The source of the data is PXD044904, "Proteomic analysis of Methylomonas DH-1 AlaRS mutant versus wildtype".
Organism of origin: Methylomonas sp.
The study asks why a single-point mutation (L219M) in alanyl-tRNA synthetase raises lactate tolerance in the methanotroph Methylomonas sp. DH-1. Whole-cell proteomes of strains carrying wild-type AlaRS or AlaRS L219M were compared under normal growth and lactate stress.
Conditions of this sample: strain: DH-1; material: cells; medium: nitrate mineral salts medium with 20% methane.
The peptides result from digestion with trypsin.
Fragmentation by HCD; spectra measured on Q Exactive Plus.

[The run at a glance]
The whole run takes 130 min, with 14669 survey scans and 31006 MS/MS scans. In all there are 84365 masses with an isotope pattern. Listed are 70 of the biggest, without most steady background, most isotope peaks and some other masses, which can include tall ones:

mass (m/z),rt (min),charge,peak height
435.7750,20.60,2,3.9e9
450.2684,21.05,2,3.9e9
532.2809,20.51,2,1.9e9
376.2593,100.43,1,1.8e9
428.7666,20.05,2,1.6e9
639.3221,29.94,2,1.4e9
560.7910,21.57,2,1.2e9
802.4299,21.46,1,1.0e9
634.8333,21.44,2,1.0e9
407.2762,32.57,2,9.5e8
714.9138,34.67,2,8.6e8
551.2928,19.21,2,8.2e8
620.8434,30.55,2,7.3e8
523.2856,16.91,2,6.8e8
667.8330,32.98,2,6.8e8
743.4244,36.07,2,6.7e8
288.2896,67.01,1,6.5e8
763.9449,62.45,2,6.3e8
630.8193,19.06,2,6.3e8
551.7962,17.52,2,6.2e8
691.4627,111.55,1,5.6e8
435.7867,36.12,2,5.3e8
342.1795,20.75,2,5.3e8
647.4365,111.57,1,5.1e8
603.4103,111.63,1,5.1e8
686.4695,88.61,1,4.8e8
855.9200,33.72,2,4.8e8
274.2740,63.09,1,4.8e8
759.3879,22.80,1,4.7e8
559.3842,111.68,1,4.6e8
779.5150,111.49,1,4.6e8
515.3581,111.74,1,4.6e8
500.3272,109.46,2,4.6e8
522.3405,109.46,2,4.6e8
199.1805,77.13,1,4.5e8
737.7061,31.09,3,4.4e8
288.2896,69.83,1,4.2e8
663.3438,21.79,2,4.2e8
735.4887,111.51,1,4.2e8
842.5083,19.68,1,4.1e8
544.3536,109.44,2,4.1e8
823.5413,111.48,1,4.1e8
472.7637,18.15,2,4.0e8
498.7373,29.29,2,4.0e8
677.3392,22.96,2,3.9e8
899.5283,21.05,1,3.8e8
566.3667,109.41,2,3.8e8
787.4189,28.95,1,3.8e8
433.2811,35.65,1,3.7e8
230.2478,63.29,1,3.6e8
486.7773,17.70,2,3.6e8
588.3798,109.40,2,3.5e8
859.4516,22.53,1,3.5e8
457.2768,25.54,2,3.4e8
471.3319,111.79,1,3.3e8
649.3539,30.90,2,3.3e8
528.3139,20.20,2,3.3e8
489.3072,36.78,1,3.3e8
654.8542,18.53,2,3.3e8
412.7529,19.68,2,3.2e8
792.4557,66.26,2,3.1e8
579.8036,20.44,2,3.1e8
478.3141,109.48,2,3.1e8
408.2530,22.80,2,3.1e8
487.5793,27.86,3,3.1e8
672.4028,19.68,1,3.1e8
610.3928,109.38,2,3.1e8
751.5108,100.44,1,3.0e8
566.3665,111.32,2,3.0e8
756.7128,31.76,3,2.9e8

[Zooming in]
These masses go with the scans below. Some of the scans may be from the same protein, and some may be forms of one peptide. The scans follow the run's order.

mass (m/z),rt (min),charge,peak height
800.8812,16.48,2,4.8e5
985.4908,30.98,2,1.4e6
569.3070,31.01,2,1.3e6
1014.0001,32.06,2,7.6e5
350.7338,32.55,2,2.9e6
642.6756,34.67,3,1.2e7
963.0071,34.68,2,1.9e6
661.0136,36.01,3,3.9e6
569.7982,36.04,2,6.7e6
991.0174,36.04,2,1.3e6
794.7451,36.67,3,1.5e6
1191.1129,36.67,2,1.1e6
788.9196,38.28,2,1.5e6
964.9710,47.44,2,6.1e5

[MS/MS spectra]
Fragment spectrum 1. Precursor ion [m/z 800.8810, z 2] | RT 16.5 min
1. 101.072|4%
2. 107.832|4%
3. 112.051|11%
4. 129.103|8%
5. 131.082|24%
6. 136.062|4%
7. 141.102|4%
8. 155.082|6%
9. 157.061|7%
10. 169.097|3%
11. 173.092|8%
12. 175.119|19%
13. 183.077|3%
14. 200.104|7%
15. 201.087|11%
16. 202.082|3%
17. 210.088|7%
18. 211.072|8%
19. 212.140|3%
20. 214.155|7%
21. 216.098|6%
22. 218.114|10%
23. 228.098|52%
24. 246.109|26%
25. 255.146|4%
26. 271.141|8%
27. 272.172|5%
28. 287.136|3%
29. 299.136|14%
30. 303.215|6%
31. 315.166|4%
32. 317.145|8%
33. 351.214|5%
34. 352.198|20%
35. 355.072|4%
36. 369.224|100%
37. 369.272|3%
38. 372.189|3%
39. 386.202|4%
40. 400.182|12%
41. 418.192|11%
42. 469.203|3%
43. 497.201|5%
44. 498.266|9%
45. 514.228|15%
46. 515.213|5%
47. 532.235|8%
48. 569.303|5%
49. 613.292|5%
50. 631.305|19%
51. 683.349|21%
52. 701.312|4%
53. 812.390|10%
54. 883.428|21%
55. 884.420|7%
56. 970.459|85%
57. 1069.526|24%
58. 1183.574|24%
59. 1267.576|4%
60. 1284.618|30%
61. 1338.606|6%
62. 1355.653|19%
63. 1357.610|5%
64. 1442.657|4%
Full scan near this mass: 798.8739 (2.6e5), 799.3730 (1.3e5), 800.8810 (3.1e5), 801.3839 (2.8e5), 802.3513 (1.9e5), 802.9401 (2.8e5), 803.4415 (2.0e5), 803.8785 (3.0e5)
Proposed peptide: (cam)-TSATNVSAENAEPPR
Match probability: 0.70
Alternative assignments: none
Fragment matches:
a1	131.082
int AT-H2O	155.082
int AT	173.092
y1	175.119
int AE-H2O	183.077
int AE	201.087
int TN	216.098
a2	218.114
b2-H2O	228.098
b2	246.109
y2-NH3	255.146
y2	272.172
int ATN	287.136
b3-H2O	299.136
int TNV	315.166
b3	317.145
y3-H2O	351.214
y3-NH3	352.198
y3	369.224
int NVSA	372.189
int ATNV	386.202
b4-H2O	400.182
b4	418.192
y4	498.266
b5-H2O	514.228
b5-NH3	515.213
b5	532.235
y5	569.303
b6-H2O	613.292
b6	631.305
y6	683.349
b7-NH3	701.312
y7	812.390
y8	883.428
y9	970.459
y10	1069.526
y11	1183.574
y12	1284.618
y13	1355.653

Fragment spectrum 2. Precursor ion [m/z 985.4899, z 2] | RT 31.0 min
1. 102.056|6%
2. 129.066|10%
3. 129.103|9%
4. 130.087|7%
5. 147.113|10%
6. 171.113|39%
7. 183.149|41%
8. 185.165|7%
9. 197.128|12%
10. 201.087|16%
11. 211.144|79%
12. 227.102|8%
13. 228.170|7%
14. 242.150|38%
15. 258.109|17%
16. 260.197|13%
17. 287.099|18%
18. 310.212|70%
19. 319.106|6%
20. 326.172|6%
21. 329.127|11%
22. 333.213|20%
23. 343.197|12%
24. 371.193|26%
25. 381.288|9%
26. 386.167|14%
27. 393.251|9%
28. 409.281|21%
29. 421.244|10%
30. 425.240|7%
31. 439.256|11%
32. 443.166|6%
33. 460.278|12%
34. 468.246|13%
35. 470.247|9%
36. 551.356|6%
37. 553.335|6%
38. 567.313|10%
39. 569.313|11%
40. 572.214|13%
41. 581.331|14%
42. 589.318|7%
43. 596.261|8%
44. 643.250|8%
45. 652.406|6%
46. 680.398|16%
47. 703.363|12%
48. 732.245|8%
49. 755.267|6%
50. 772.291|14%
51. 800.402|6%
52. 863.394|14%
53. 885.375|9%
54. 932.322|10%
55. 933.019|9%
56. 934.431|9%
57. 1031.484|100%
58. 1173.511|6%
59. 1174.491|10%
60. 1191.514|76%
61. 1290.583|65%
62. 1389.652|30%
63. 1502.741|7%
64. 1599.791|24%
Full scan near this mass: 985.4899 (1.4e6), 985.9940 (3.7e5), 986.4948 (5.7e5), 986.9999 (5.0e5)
Proposed peptide: LGAEPLVVC(cam)PAC(cam)NEAELK
Match probability: 0.99
Alternative assignments: none
Fragment matches:
imm. E	102.056
int GA	129.066
y1-H2O	129.103
y1-NH3	130.087
y1	147.113
b2	171.113
int PL-CO	183.149
int AE	201.087
int PL	211.144
int EP	227.102
b3	242.150
int GAE	258.109
y2	260.197
int PLV	310.212
int C(cam)PA	329.127
a4	343.197
b4	371.193
int PLVV	409.281
int EPLV	439.256
y4	460.278
b5	468.246
a6	553.335
int PLVVC(cam)	569.313
int PAC(cam)NE	572.214
b6	581.331
y5	589.318
y10++	596.261
int PAC(cam)NEA	643.250
a7	652.406
b7	680.398
y6	703.363
y14++	800.402
y7	863.394
y8	934.431
y9	1031.484
y10-H2O	1173.511
y10-NH3	1174.491
y10	1191.514
y11	1290.583
y12	1389.652
y13	1502.741
y14	1599.791

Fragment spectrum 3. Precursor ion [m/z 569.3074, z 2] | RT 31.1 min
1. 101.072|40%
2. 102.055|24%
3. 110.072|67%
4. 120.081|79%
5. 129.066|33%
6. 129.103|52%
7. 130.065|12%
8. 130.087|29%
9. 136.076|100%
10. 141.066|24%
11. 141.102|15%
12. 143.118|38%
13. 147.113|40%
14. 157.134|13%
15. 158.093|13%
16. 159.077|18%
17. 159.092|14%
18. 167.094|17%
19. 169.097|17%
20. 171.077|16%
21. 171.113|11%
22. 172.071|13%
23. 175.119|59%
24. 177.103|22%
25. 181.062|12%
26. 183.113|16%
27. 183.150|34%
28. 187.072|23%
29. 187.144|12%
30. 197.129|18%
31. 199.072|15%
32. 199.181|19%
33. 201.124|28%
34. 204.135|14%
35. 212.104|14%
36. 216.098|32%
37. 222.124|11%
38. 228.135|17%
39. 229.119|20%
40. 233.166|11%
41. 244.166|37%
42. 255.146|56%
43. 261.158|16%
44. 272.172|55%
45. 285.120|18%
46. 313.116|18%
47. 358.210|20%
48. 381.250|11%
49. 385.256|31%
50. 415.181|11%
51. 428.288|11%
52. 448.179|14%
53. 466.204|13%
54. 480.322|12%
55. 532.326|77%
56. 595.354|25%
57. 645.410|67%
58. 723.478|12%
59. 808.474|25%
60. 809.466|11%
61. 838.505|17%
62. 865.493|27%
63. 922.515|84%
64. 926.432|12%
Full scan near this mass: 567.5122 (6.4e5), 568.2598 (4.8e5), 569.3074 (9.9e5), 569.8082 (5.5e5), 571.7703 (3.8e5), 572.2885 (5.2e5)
Proposed peptide: TNGGYLFLPR
Match probability: 0.99
Alternative assignments: none
Fragment matches:
imm. F	120.081
imm. Y	136.076
y1-NH3	158.093
int NG	172.071
y1	175.119
b2-NH3	199.072
b2	216.098
int LF-CO	233.166
y2-NH3	255.146
int LF	261.158
y2	272.172
b4-NH3	313.116
y3	385.256
y4	532.326
y5	645.410
y6	808.474
y7	865.493
y8	922.515

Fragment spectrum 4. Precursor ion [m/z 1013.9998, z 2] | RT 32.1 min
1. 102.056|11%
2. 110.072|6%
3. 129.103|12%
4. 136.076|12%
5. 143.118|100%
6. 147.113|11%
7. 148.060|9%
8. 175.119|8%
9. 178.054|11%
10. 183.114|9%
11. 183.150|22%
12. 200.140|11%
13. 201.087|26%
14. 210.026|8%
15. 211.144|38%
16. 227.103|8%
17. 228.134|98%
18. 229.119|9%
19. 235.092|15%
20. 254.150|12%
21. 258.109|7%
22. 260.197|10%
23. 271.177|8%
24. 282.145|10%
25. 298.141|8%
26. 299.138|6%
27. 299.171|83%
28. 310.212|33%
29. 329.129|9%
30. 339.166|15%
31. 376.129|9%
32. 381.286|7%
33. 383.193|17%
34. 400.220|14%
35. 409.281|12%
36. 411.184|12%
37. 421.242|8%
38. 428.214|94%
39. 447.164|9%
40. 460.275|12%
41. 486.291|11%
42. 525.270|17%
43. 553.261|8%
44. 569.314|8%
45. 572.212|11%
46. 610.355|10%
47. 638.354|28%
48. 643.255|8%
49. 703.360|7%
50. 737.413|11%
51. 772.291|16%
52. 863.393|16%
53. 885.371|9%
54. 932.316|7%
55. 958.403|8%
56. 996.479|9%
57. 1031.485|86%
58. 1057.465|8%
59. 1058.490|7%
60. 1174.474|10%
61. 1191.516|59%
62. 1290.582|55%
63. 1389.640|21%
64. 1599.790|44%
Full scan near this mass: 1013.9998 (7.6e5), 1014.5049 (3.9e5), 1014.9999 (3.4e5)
Against scan 2, the neutral mass is about 57.02 Da heavier. Shared peaks include that scan's y4, y6, y7, y9, y10, y11, y12 and y14. Shifted by that mass: scan 2's b2 to 228.134, b3 to 299.171, b4 to 428.214, b5 to 525.270, b6 to 638.354.
Proposed peptide: (cam)-LGAEPLVVC(cam)PAC(cam)NEAELK
Match probability: 0.75
Alternative assignments: none
Fragment matches:
imm. E	102.056
y1-H2O	129.103
a1	143.118
y1	147.113
int PL-CO	183.150
a2	200.140
int AE	201.087
int PL	211.144
int EP	227.103
b2	228.134
int GAE	258.109
y2	260.197
a3	271.177
int AEP	298.141
b3	299.171
int PLV	310.212
int C(cam)PA	329.129
a4	400.220
int PLVV	409.281
b4	428.214
y4	460.275
b5	525.270
int PLVVC(cam)	569.314
int PAC(cam)NE	572.212
a6	610.355
b6	638.354
int PAC(cam)NEA	643.255
y6	703.360
b7	737.413
y7	863.393
y9	1031.485
y10	1191.516
y11	1290.582
y12	1389.640
y14	1599.790

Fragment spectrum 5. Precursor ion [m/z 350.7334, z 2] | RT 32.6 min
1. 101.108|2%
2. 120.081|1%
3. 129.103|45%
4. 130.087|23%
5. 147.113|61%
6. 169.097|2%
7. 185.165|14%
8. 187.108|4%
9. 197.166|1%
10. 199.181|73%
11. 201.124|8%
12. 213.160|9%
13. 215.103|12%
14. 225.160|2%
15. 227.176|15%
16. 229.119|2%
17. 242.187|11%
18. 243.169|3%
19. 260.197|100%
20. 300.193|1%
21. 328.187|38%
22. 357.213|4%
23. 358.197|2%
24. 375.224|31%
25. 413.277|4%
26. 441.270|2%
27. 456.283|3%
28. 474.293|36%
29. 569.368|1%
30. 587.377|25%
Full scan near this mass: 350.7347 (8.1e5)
Proposed peptide: LLTLLAG
Match probability: 0.40
Alternative assignments: none
Fragment matches:
a2	199.181
b2	227.176
y5-H2O	456.283
y5	474.293
y6-H2O	569.368
y6	587.377

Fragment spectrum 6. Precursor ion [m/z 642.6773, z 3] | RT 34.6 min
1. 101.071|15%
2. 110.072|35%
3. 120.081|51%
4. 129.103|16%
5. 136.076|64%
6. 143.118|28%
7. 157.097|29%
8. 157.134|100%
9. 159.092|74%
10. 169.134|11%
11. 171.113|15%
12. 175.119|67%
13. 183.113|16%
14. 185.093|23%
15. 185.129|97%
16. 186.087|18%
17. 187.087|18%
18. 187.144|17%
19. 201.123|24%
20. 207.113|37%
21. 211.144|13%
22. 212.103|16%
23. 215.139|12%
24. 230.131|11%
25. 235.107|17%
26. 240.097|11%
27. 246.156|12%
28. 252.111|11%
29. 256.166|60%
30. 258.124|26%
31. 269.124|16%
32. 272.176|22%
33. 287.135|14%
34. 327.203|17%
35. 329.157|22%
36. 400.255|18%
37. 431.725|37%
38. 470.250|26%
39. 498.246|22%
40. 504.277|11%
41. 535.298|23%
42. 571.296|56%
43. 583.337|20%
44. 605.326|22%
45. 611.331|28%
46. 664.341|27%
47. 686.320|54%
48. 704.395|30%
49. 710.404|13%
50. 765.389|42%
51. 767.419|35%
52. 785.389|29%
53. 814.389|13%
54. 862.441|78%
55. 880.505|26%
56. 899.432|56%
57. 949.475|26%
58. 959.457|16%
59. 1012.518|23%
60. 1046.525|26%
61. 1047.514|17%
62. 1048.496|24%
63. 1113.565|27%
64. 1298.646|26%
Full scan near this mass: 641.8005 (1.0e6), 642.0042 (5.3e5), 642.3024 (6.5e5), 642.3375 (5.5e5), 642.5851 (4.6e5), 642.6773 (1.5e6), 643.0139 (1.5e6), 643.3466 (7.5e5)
Proposed peptide: ALAAWLGQTLNVDTSHAR at M+2
Match probability: 0.99
Alternative assignments: none
Fragment matches:
imm. Q	101.071
imm. H	110.072
int LG-CO	143.118
a2	157.134
imm. W	159.092
int LG	171.113
y1	175.119
b2	185.129
int GQ	186.087
int TL-CO	187.144
int TL	215.139
int AW-CO	230.131
y2	246.156
b3	256.166
int AW	258.124
int GQT-H2O	269.124
int GQT	287.135
b4	327.203
y4	470.250
y9-NH3++	498.246
y5	571.296
y6	686.320
y7	785.389
y8	899.432
y9	1012.518
y10	1113.565
y12	1298.646

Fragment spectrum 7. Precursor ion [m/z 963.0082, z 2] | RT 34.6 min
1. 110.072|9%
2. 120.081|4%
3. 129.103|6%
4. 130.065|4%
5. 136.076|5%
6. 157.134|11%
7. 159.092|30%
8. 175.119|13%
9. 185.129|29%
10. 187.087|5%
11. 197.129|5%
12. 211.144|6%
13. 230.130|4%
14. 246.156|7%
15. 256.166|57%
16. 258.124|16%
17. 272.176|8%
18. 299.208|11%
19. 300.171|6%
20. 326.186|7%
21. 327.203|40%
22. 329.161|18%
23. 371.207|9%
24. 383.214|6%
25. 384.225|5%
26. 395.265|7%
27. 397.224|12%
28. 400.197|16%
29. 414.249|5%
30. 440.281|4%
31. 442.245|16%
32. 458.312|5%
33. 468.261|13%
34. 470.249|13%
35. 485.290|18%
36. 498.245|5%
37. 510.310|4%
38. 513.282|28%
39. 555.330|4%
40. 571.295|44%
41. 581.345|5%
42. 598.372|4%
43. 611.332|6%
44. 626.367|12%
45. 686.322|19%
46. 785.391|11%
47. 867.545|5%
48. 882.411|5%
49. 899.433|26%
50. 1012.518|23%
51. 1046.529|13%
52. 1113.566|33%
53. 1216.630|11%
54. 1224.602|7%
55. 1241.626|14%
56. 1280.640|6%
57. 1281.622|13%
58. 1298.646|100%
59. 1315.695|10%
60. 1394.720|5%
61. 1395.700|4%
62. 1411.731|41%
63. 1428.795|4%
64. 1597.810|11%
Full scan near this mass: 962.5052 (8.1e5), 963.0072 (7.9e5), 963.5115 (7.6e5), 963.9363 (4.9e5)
Proposed peptide: ALAAWLGQTLNVDTSHAR at M+1
Match probability: 0.99
Alternative assignments: none
Fragment matches:
imm. H	110.072
a2	157.134
imm. W	159.092
y1	175.119
b2	185.129
int AW-CO	230.130
y2	246.156
b3	256.166
int AW	258.124
int WL-CO	272.176
a4	299.208
int WL	300.171
b4	327.203
int AAW	329.161
int AWL	371.207
y3	383.214
int LAAW	442.245
y4	470.249
a5	485.290
y9-NH3++	498.245
b5	513.282
y5	571.295
a6	598.372
b6	626.367
y6	686.322
y7	785.391
y8-NH3	882.411
y8	899.433
y9	1012.518
y10	1113.566
y11-NH3	1224.602
y11	1241.626
y12-H2O	1280.640
y12-NH3	1281.622
y12	1298.646
y13	1411.731
y14	1597.810

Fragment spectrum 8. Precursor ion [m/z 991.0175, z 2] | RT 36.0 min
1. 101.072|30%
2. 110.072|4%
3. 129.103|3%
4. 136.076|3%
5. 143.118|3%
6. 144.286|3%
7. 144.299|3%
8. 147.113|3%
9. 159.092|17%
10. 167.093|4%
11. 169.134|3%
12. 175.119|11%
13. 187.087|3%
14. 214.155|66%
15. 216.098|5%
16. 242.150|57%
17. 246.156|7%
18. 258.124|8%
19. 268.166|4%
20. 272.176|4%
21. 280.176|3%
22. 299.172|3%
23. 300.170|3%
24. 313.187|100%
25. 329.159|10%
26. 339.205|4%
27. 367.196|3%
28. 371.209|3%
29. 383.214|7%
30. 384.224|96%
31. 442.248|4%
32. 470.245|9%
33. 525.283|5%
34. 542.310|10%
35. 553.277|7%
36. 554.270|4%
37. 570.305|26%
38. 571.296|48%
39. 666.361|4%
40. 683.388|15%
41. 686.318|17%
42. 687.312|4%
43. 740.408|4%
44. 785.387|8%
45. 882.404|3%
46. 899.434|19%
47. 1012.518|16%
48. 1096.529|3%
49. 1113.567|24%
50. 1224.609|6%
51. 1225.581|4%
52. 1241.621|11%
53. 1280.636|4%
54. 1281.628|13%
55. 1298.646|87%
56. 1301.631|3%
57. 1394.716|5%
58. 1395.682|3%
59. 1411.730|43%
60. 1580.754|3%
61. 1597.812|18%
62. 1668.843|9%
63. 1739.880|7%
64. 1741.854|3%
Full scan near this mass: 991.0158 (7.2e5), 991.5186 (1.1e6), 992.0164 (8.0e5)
Proposed peptide: (cam)-ALAAWLGQTLNVDTSHAR
Match probability: 0.75
Alternative assignments: none
Fragment matches:
a1	101.072
imm. H	110.072
imm. W	159.092
y1	175.119
a2	214.155
b2	242.150
y2	246.156
int AW	258.124
int WL-CO	272.176
int LGQ	299.172
int WL	300.170
b3	313.187
int AAW	329.159
int AWL	371.209
y3	383.214
b4	384.224
int LAAW	442.248
y4	470.245
a5	542.310
y5-NH3	554.270
b5	570.305
y5	571.296
b6	683.388
y6	686.318
b7	740.408
y7	785.387
y8-NH3	882.404
y8	899.434
y9	1012.518
y10	1113.567
y11-NH3	1224.609
y11	1241.621
y12-H2O	1280.636
y12-NH3	1281.628
y12	1298.646
y13-NH3	1394.716
y13	1411.730
y14	1597.812
y15	1668.843
y16	1739.880

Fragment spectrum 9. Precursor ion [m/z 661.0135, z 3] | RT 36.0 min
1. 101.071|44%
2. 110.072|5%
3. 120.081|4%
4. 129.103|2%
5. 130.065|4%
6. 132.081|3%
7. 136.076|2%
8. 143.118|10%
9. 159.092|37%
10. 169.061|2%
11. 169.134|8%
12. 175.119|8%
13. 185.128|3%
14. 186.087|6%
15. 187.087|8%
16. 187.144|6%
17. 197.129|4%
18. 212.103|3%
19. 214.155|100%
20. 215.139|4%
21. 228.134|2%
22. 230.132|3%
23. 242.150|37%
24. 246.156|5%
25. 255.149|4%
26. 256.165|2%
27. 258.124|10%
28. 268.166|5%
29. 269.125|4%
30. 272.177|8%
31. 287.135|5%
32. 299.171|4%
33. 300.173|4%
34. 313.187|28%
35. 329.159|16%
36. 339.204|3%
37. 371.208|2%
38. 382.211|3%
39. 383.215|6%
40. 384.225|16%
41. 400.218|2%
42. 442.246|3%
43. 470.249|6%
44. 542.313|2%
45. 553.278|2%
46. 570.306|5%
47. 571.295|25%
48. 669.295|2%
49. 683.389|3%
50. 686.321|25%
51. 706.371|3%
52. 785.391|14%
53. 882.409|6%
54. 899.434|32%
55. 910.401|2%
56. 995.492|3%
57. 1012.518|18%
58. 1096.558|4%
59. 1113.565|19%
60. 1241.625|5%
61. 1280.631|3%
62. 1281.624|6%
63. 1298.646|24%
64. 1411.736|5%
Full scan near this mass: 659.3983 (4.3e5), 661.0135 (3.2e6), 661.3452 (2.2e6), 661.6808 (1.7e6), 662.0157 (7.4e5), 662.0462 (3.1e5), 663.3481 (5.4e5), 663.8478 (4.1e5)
Proposed peptide: (cam)-ALAAWLGQTLNVDTSHAR
Match probability: 0.75
Alternative assignments: none
Fragment matches:
a1	101.071
imm. H	110.072
imm. W	159.092
y1	175.119
int LA	185.128
int GQ	186.087
int TL-CO	187.144
int TL-H2O	197.129
a2	214.155
int TL	215.139
int LN	228.134
b2	242.150
y2	246.156
int LAA	256.165
int AW	258.124
int GQT-H2O	269.125
int WL-CO	272.177
int GQT	287.135
int LGQ	299.171
int WL	300.173
b3	313.187
int AAW	329.159
int AWL	371.208
y3	383.215
b4	384.225
int LGQT	400.218
int LAAW	442.246
y4	470.249
a5	542.313
b5	570.306
y5	571.295
y6-NH3	669.295
b6	683.389
y6	686.321
y13++	706.371
y7	785.391
y8-NH3	882.409
y8	899.434
y9-NH3	995.492
y9	1012.518
y10	1113.565
y11	1241.625
y12-H2O	1280.631
y12-NH3	1281.624
y12	1298.646
y13	1411.736

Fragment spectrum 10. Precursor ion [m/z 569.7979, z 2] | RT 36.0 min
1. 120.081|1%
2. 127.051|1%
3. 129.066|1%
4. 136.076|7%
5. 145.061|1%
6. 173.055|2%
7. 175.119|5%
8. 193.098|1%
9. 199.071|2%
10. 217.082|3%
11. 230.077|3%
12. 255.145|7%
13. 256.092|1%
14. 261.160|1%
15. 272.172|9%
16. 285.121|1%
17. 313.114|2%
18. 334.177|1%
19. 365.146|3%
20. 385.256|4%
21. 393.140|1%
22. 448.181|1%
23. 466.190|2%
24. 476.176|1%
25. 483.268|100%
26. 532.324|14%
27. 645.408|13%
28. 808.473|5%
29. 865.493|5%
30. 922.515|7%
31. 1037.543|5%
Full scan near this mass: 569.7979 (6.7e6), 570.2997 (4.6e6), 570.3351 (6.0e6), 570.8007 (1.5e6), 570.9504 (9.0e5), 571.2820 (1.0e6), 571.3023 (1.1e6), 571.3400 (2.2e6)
Relative to scan 3, this peptide measures about 0.98 Da heavier. Recurring here: scan 3's y1, y2, y3, y4, y5, y6, y7 and y8. Moved by the same mass: scan 3's b2 to 217.082.
Proposed peptide: TN(deam)GGYLFLPR
Match probability: 0.99
Alternative assignments: none
Fragment matches:
imm. F	120.081
imm. Y	136.076
int N(deam)G-CO	145.061
int N(deam)G	173.055
y1	175.119
b2-H2O	199.071
b2	217.082
int N(deam)GG	230.077
y2-NH3	255.145
b3-H2O	256.092
int LF	261.160
y2	272.172
b4-H2O	313.114
int GYL	334.177
y3	385.256
int N(deam)GGY	393.140
b5-H2O	476.176
y4	532.324
y5	645.408
y6	808.473
y7	865.493
y8	922.515
y9	1037.543

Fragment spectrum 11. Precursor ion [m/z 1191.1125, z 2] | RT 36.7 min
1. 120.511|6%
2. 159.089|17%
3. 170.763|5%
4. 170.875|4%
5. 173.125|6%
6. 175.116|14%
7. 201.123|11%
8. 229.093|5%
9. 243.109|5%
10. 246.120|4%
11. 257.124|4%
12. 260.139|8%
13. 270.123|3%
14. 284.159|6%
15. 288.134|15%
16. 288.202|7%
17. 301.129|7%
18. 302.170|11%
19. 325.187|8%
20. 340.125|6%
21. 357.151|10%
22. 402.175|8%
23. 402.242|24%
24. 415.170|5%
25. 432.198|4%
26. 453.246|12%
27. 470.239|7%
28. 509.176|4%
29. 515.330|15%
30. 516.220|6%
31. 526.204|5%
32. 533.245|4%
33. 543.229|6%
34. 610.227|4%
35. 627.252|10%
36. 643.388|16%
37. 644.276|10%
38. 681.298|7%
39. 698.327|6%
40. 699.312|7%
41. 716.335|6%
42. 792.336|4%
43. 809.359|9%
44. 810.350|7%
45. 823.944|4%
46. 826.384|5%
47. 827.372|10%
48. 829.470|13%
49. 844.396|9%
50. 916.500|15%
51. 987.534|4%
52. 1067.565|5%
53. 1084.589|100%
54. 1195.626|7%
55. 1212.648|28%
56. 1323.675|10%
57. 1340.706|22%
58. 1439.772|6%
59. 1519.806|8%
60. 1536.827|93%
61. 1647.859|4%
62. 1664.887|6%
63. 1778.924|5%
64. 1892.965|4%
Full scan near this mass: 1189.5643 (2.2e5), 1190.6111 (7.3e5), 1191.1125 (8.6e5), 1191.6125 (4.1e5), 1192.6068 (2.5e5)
Proposed peptide: TVTWNNQPVQQPASWQINLR at M+1
Match probability: 0.99
Alternative assignments: none
Fragment matches:
a2	173.125
b2	201.123
int NN	229.093
int NQ	243.109
int QQ	257.124
int TW-CO	260.139
int TW-H2O	270.123
b3-H2O	284.159
int TW	288.134
y2	288.202
int WN	301.129
b3	302.170
int QPV	325.187
int NNQ	357.151
int TWN	402.175
y3	402.242
int WNN	415.170
int QPVQ	453.246
b4-H2O	470.239
y4	515.330
int TWNN	516.220
int WNNQ	543.229
y5	643.388
b6-H2O	698.327
b6-NH3	699.312
b6	716.335
y14-H2O++	823.944
b7-H2O	826.384
b7-NH3	827.372
y6	829.470
b7	844.396
y7	916.500
y8	987.534
y9-NH3	1067.565
y9	1084.589
y10-NH3	1195.626
y10	1212.648
y11-NH3	1323.675
y11	1340.706
y12	1439.772
y13-NH3	1519.806
y13	1536.827
y14-NH3	1647.859
y14	1664.887
y15	1778.924
y16	1892.965

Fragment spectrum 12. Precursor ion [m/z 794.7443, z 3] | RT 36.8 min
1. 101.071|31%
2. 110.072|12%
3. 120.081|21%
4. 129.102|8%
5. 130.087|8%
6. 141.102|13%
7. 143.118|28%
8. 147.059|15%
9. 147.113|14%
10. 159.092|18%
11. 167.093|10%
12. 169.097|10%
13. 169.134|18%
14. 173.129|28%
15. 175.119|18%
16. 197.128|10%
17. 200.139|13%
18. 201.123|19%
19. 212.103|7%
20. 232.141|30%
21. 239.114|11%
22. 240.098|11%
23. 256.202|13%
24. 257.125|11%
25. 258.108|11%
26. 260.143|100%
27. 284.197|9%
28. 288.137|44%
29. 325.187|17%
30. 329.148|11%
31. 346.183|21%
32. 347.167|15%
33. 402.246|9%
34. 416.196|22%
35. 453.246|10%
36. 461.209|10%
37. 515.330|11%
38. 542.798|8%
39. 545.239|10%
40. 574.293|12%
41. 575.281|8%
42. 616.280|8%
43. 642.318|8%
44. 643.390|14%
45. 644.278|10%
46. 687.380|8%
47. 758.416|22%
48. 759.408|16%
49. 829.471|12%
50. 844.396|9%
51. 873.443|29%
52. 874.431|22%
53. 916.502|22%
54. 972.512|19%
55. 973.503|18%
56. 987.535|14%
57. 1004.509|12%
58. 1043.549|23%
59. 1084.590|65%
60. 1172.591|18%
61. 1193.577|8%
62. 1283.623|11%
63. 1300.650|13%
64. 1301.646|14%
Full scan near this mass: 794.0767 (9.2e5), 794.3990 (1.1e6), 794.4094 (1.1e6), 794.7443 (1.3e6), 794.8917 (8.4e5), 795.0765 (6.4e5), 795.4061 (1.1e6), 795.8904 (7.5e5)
Proposed peptide: TVTWNNQPVQQPASWQINLR at M+2
Match probability: 0.98
Alternative assignments: none
Fragment matches:
imm. Q	101.071
imm. W	159.092
a2	173.129
y1	175.119
b2	201.123
int QPV	325.187
y3	402.246
int QPVQ	453.246
y4	515.330
y9++	542.798
y5	643.390
y6	829.471
b7	844.396
y7	916.502
y8	987.535
y9	1084.590

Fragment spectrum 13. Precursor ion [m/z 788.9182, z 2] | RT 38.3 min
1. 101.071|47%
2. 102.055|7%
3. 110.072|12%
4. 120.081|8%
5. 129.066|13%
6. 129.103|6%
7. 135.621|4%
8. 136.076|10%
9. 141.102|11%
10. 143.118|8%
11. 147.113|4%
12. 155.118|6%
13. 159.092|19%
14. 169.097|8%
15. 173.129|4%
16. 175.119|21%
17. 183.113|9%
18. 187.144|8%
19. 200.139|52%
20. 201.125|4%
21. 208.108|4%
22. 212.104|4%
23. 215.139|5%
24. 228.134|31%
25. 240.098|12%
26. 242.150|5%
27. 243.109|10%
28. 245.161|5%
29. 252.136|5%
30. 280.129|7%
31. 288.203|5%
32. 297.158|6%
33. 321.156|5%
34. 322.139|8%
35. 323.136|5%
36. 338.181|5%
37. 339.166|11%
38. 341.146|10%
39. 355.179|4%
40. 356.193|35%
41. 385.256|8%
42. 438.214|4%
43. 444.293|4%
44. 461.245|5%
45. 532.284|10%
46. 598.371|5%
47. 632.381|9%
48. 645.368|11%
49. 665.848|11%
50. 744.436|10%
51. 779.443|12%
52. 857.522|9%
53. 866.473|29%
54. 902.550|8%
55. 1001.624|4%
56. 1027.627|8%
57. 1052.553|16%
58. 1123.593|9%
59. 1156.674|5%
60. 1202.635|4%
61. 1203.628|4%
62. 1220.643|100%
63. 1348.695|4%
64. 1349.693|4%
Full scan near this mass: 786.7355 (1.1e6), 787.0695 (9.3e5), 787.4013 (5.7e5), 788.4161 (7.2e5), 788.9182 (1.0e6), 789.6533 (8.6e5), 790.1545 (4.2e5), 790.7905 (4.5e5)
Proposed peptide: NLQPAWSFSTGVLR at M+1
Match probability: 0.90
Alternative assignments: none
Fragment matches:
imm. Q	101.071
imm. F	120.081
int PA-CO	141.102
imm. W	159.092
int PA	169.097
y1	175.119
a2	200.139
b2	228.134
int LQ	242.150
y2	288.203
int QPA	297.158
int SFS	322.139
b3-H2O	338.181
b3-NH3	339.166
int PAW	355.179
b3	356.193
y4	444.293
y12-H2O++	665.848
y7	779.443
y8	866.473
y9	1052.553
y10	1123.593
y11-H2O	1202.635
y11-H2O isotope	1203.628
y11	1220.643
y12	1348.695
y12 isotope	1349.693

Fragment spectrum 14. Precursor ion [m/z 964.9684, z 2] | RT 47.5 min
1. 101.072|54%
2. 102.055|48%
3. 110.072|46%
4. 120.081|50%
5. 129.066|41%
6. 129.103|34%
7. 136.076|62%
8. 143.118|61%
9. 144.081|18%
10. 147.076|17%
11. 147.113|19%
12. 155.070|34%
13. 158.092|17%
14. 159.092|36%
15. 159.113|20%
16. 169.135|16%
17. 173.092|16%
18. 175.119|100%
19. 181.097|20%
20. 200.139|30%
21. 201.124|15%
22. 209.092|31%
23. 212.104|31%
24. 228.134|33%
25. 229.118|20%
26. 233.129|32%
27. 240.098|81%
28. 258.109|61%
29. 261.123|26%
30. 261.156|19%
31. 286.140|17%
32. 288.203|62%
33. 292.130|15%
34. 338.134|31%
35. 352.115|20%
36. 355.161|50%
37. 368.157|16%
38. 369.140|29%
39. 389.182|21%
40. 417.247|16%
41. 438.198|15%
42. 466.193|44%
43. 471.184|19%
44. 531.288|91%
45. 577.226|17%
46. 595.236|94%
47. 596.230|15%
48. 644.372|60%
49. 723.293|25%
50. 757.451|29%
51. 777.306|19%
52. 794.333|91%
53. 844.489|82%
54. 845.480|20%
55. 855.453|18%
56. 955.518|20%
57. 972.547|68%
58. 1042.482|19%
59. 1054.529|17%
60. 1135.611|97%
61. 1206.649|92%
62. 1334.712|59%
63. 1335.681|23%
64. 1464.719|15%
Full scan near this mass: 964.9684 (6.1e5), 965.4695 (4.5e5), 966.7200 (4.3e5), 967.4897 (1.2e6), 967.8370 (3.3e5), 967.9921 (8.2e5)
Proposed peptide: (pyro)-QPEQEQAYQSLINELR
Match probability: 0.99
Alternative assignments: none
Fragment matches:
imm. Q	101.072
imm. E	102.055
imm. Y	136.076
y1-NH3	158.092
y1	175.119
a2	181.097
int IN-CO	200.139
int SL	201.124
b2	209.092
int IN	228.134
int EQ-H2O	240.098
int EQ	258.109
y2	288.203
int YQ	292.130
b3	338.134
int PEQ	355.161
y3	417.247
a4	438.198
b4	466.193
y4	531.288
b5-H2O	577.226
b5	595.236
y5	644.372
b6	723.293
y6	757.451
b7-NH3	777.306
b7	794.333
y7	844.489
y8-NH3	955.518
y8	972.547
y9	1135.611
y10	1206.649
y11	1334.712

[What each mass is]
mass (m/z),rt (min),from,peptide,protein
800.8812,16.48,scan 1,(cam)-TSATNVSAENAEPPR (uncertain),"FHA domain-containing protein (A0A177NQ69), if the peptide is right"
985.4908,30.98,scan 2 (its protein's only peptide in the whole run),LGAEPLVVC(cam)PAC(cam)NEAELK,Transcriptional regulator (A0A177M3Q6) (rests on one peptide)
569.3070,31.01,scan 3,TNGGYLFLPR,Peptidase (A0A291IF26)
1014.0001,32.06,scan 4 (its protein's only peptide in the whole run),(cam)-LGAEPLVVC(cam)PAC(cam)NEAELK (uncertain),"Transcriptional regulator (A0A177M3Q6), if the peptide is right (rests on one peptide)"
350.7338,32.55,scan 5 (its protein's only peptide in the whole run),LLTLLAG (only a guess),"Sugar transferase (A0A177P9K3), if the peptide is right (rests on one peptide)"
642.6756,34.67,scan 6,ALAAWLGQTLNVDTSHAR at M+2,Peptidase (A0A291IF26)
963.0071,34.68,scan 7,ALAAWLGQTLNVDTSHAR at M+1,Peptidase (A0A291IF26)
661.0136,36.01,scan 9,(cam)-ALAAWLGQTLNVDTSHAR (uncertain),"Peptidase (A0A291IF26), if the peptide is right"
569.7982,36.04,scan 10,TN(deam)GGYLFLPR,Peptidase (A0A291IF26)
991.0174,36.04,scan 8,(cam)-ALAAWLGQTLNVDTSHAR (uncertain),"Peptidase (A0A291IF26), if the peptide is right"
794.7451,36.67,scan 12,TVTWNNQPVQQPASWQINLR at M+2,Peptidase (A0A291IF26)
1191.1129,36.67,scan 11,TVTWNNQPVQQPASWQINLR at M+1,Peptidase (A0A291IF26)
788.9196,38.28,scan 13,NLQPAWSFSTGVLR at M+1,-
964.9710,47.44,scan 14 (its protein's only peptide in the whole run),(pyro)-QPEQEQAYQSLINELR,Cytochrome c-type biogenesis protein (A0A291IJK6) (rests on one peptide)

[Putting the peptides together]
- Scans 3, 6, 7, 10, 11 and 12: 3 peptides of Peptidase (A1356_06720, A0A291IF26, Methylomonas koyamae). These scans cover residues 19-28, 96-113 and 121-140 of its 236 residues. Scans 8 and 9 may belong here too.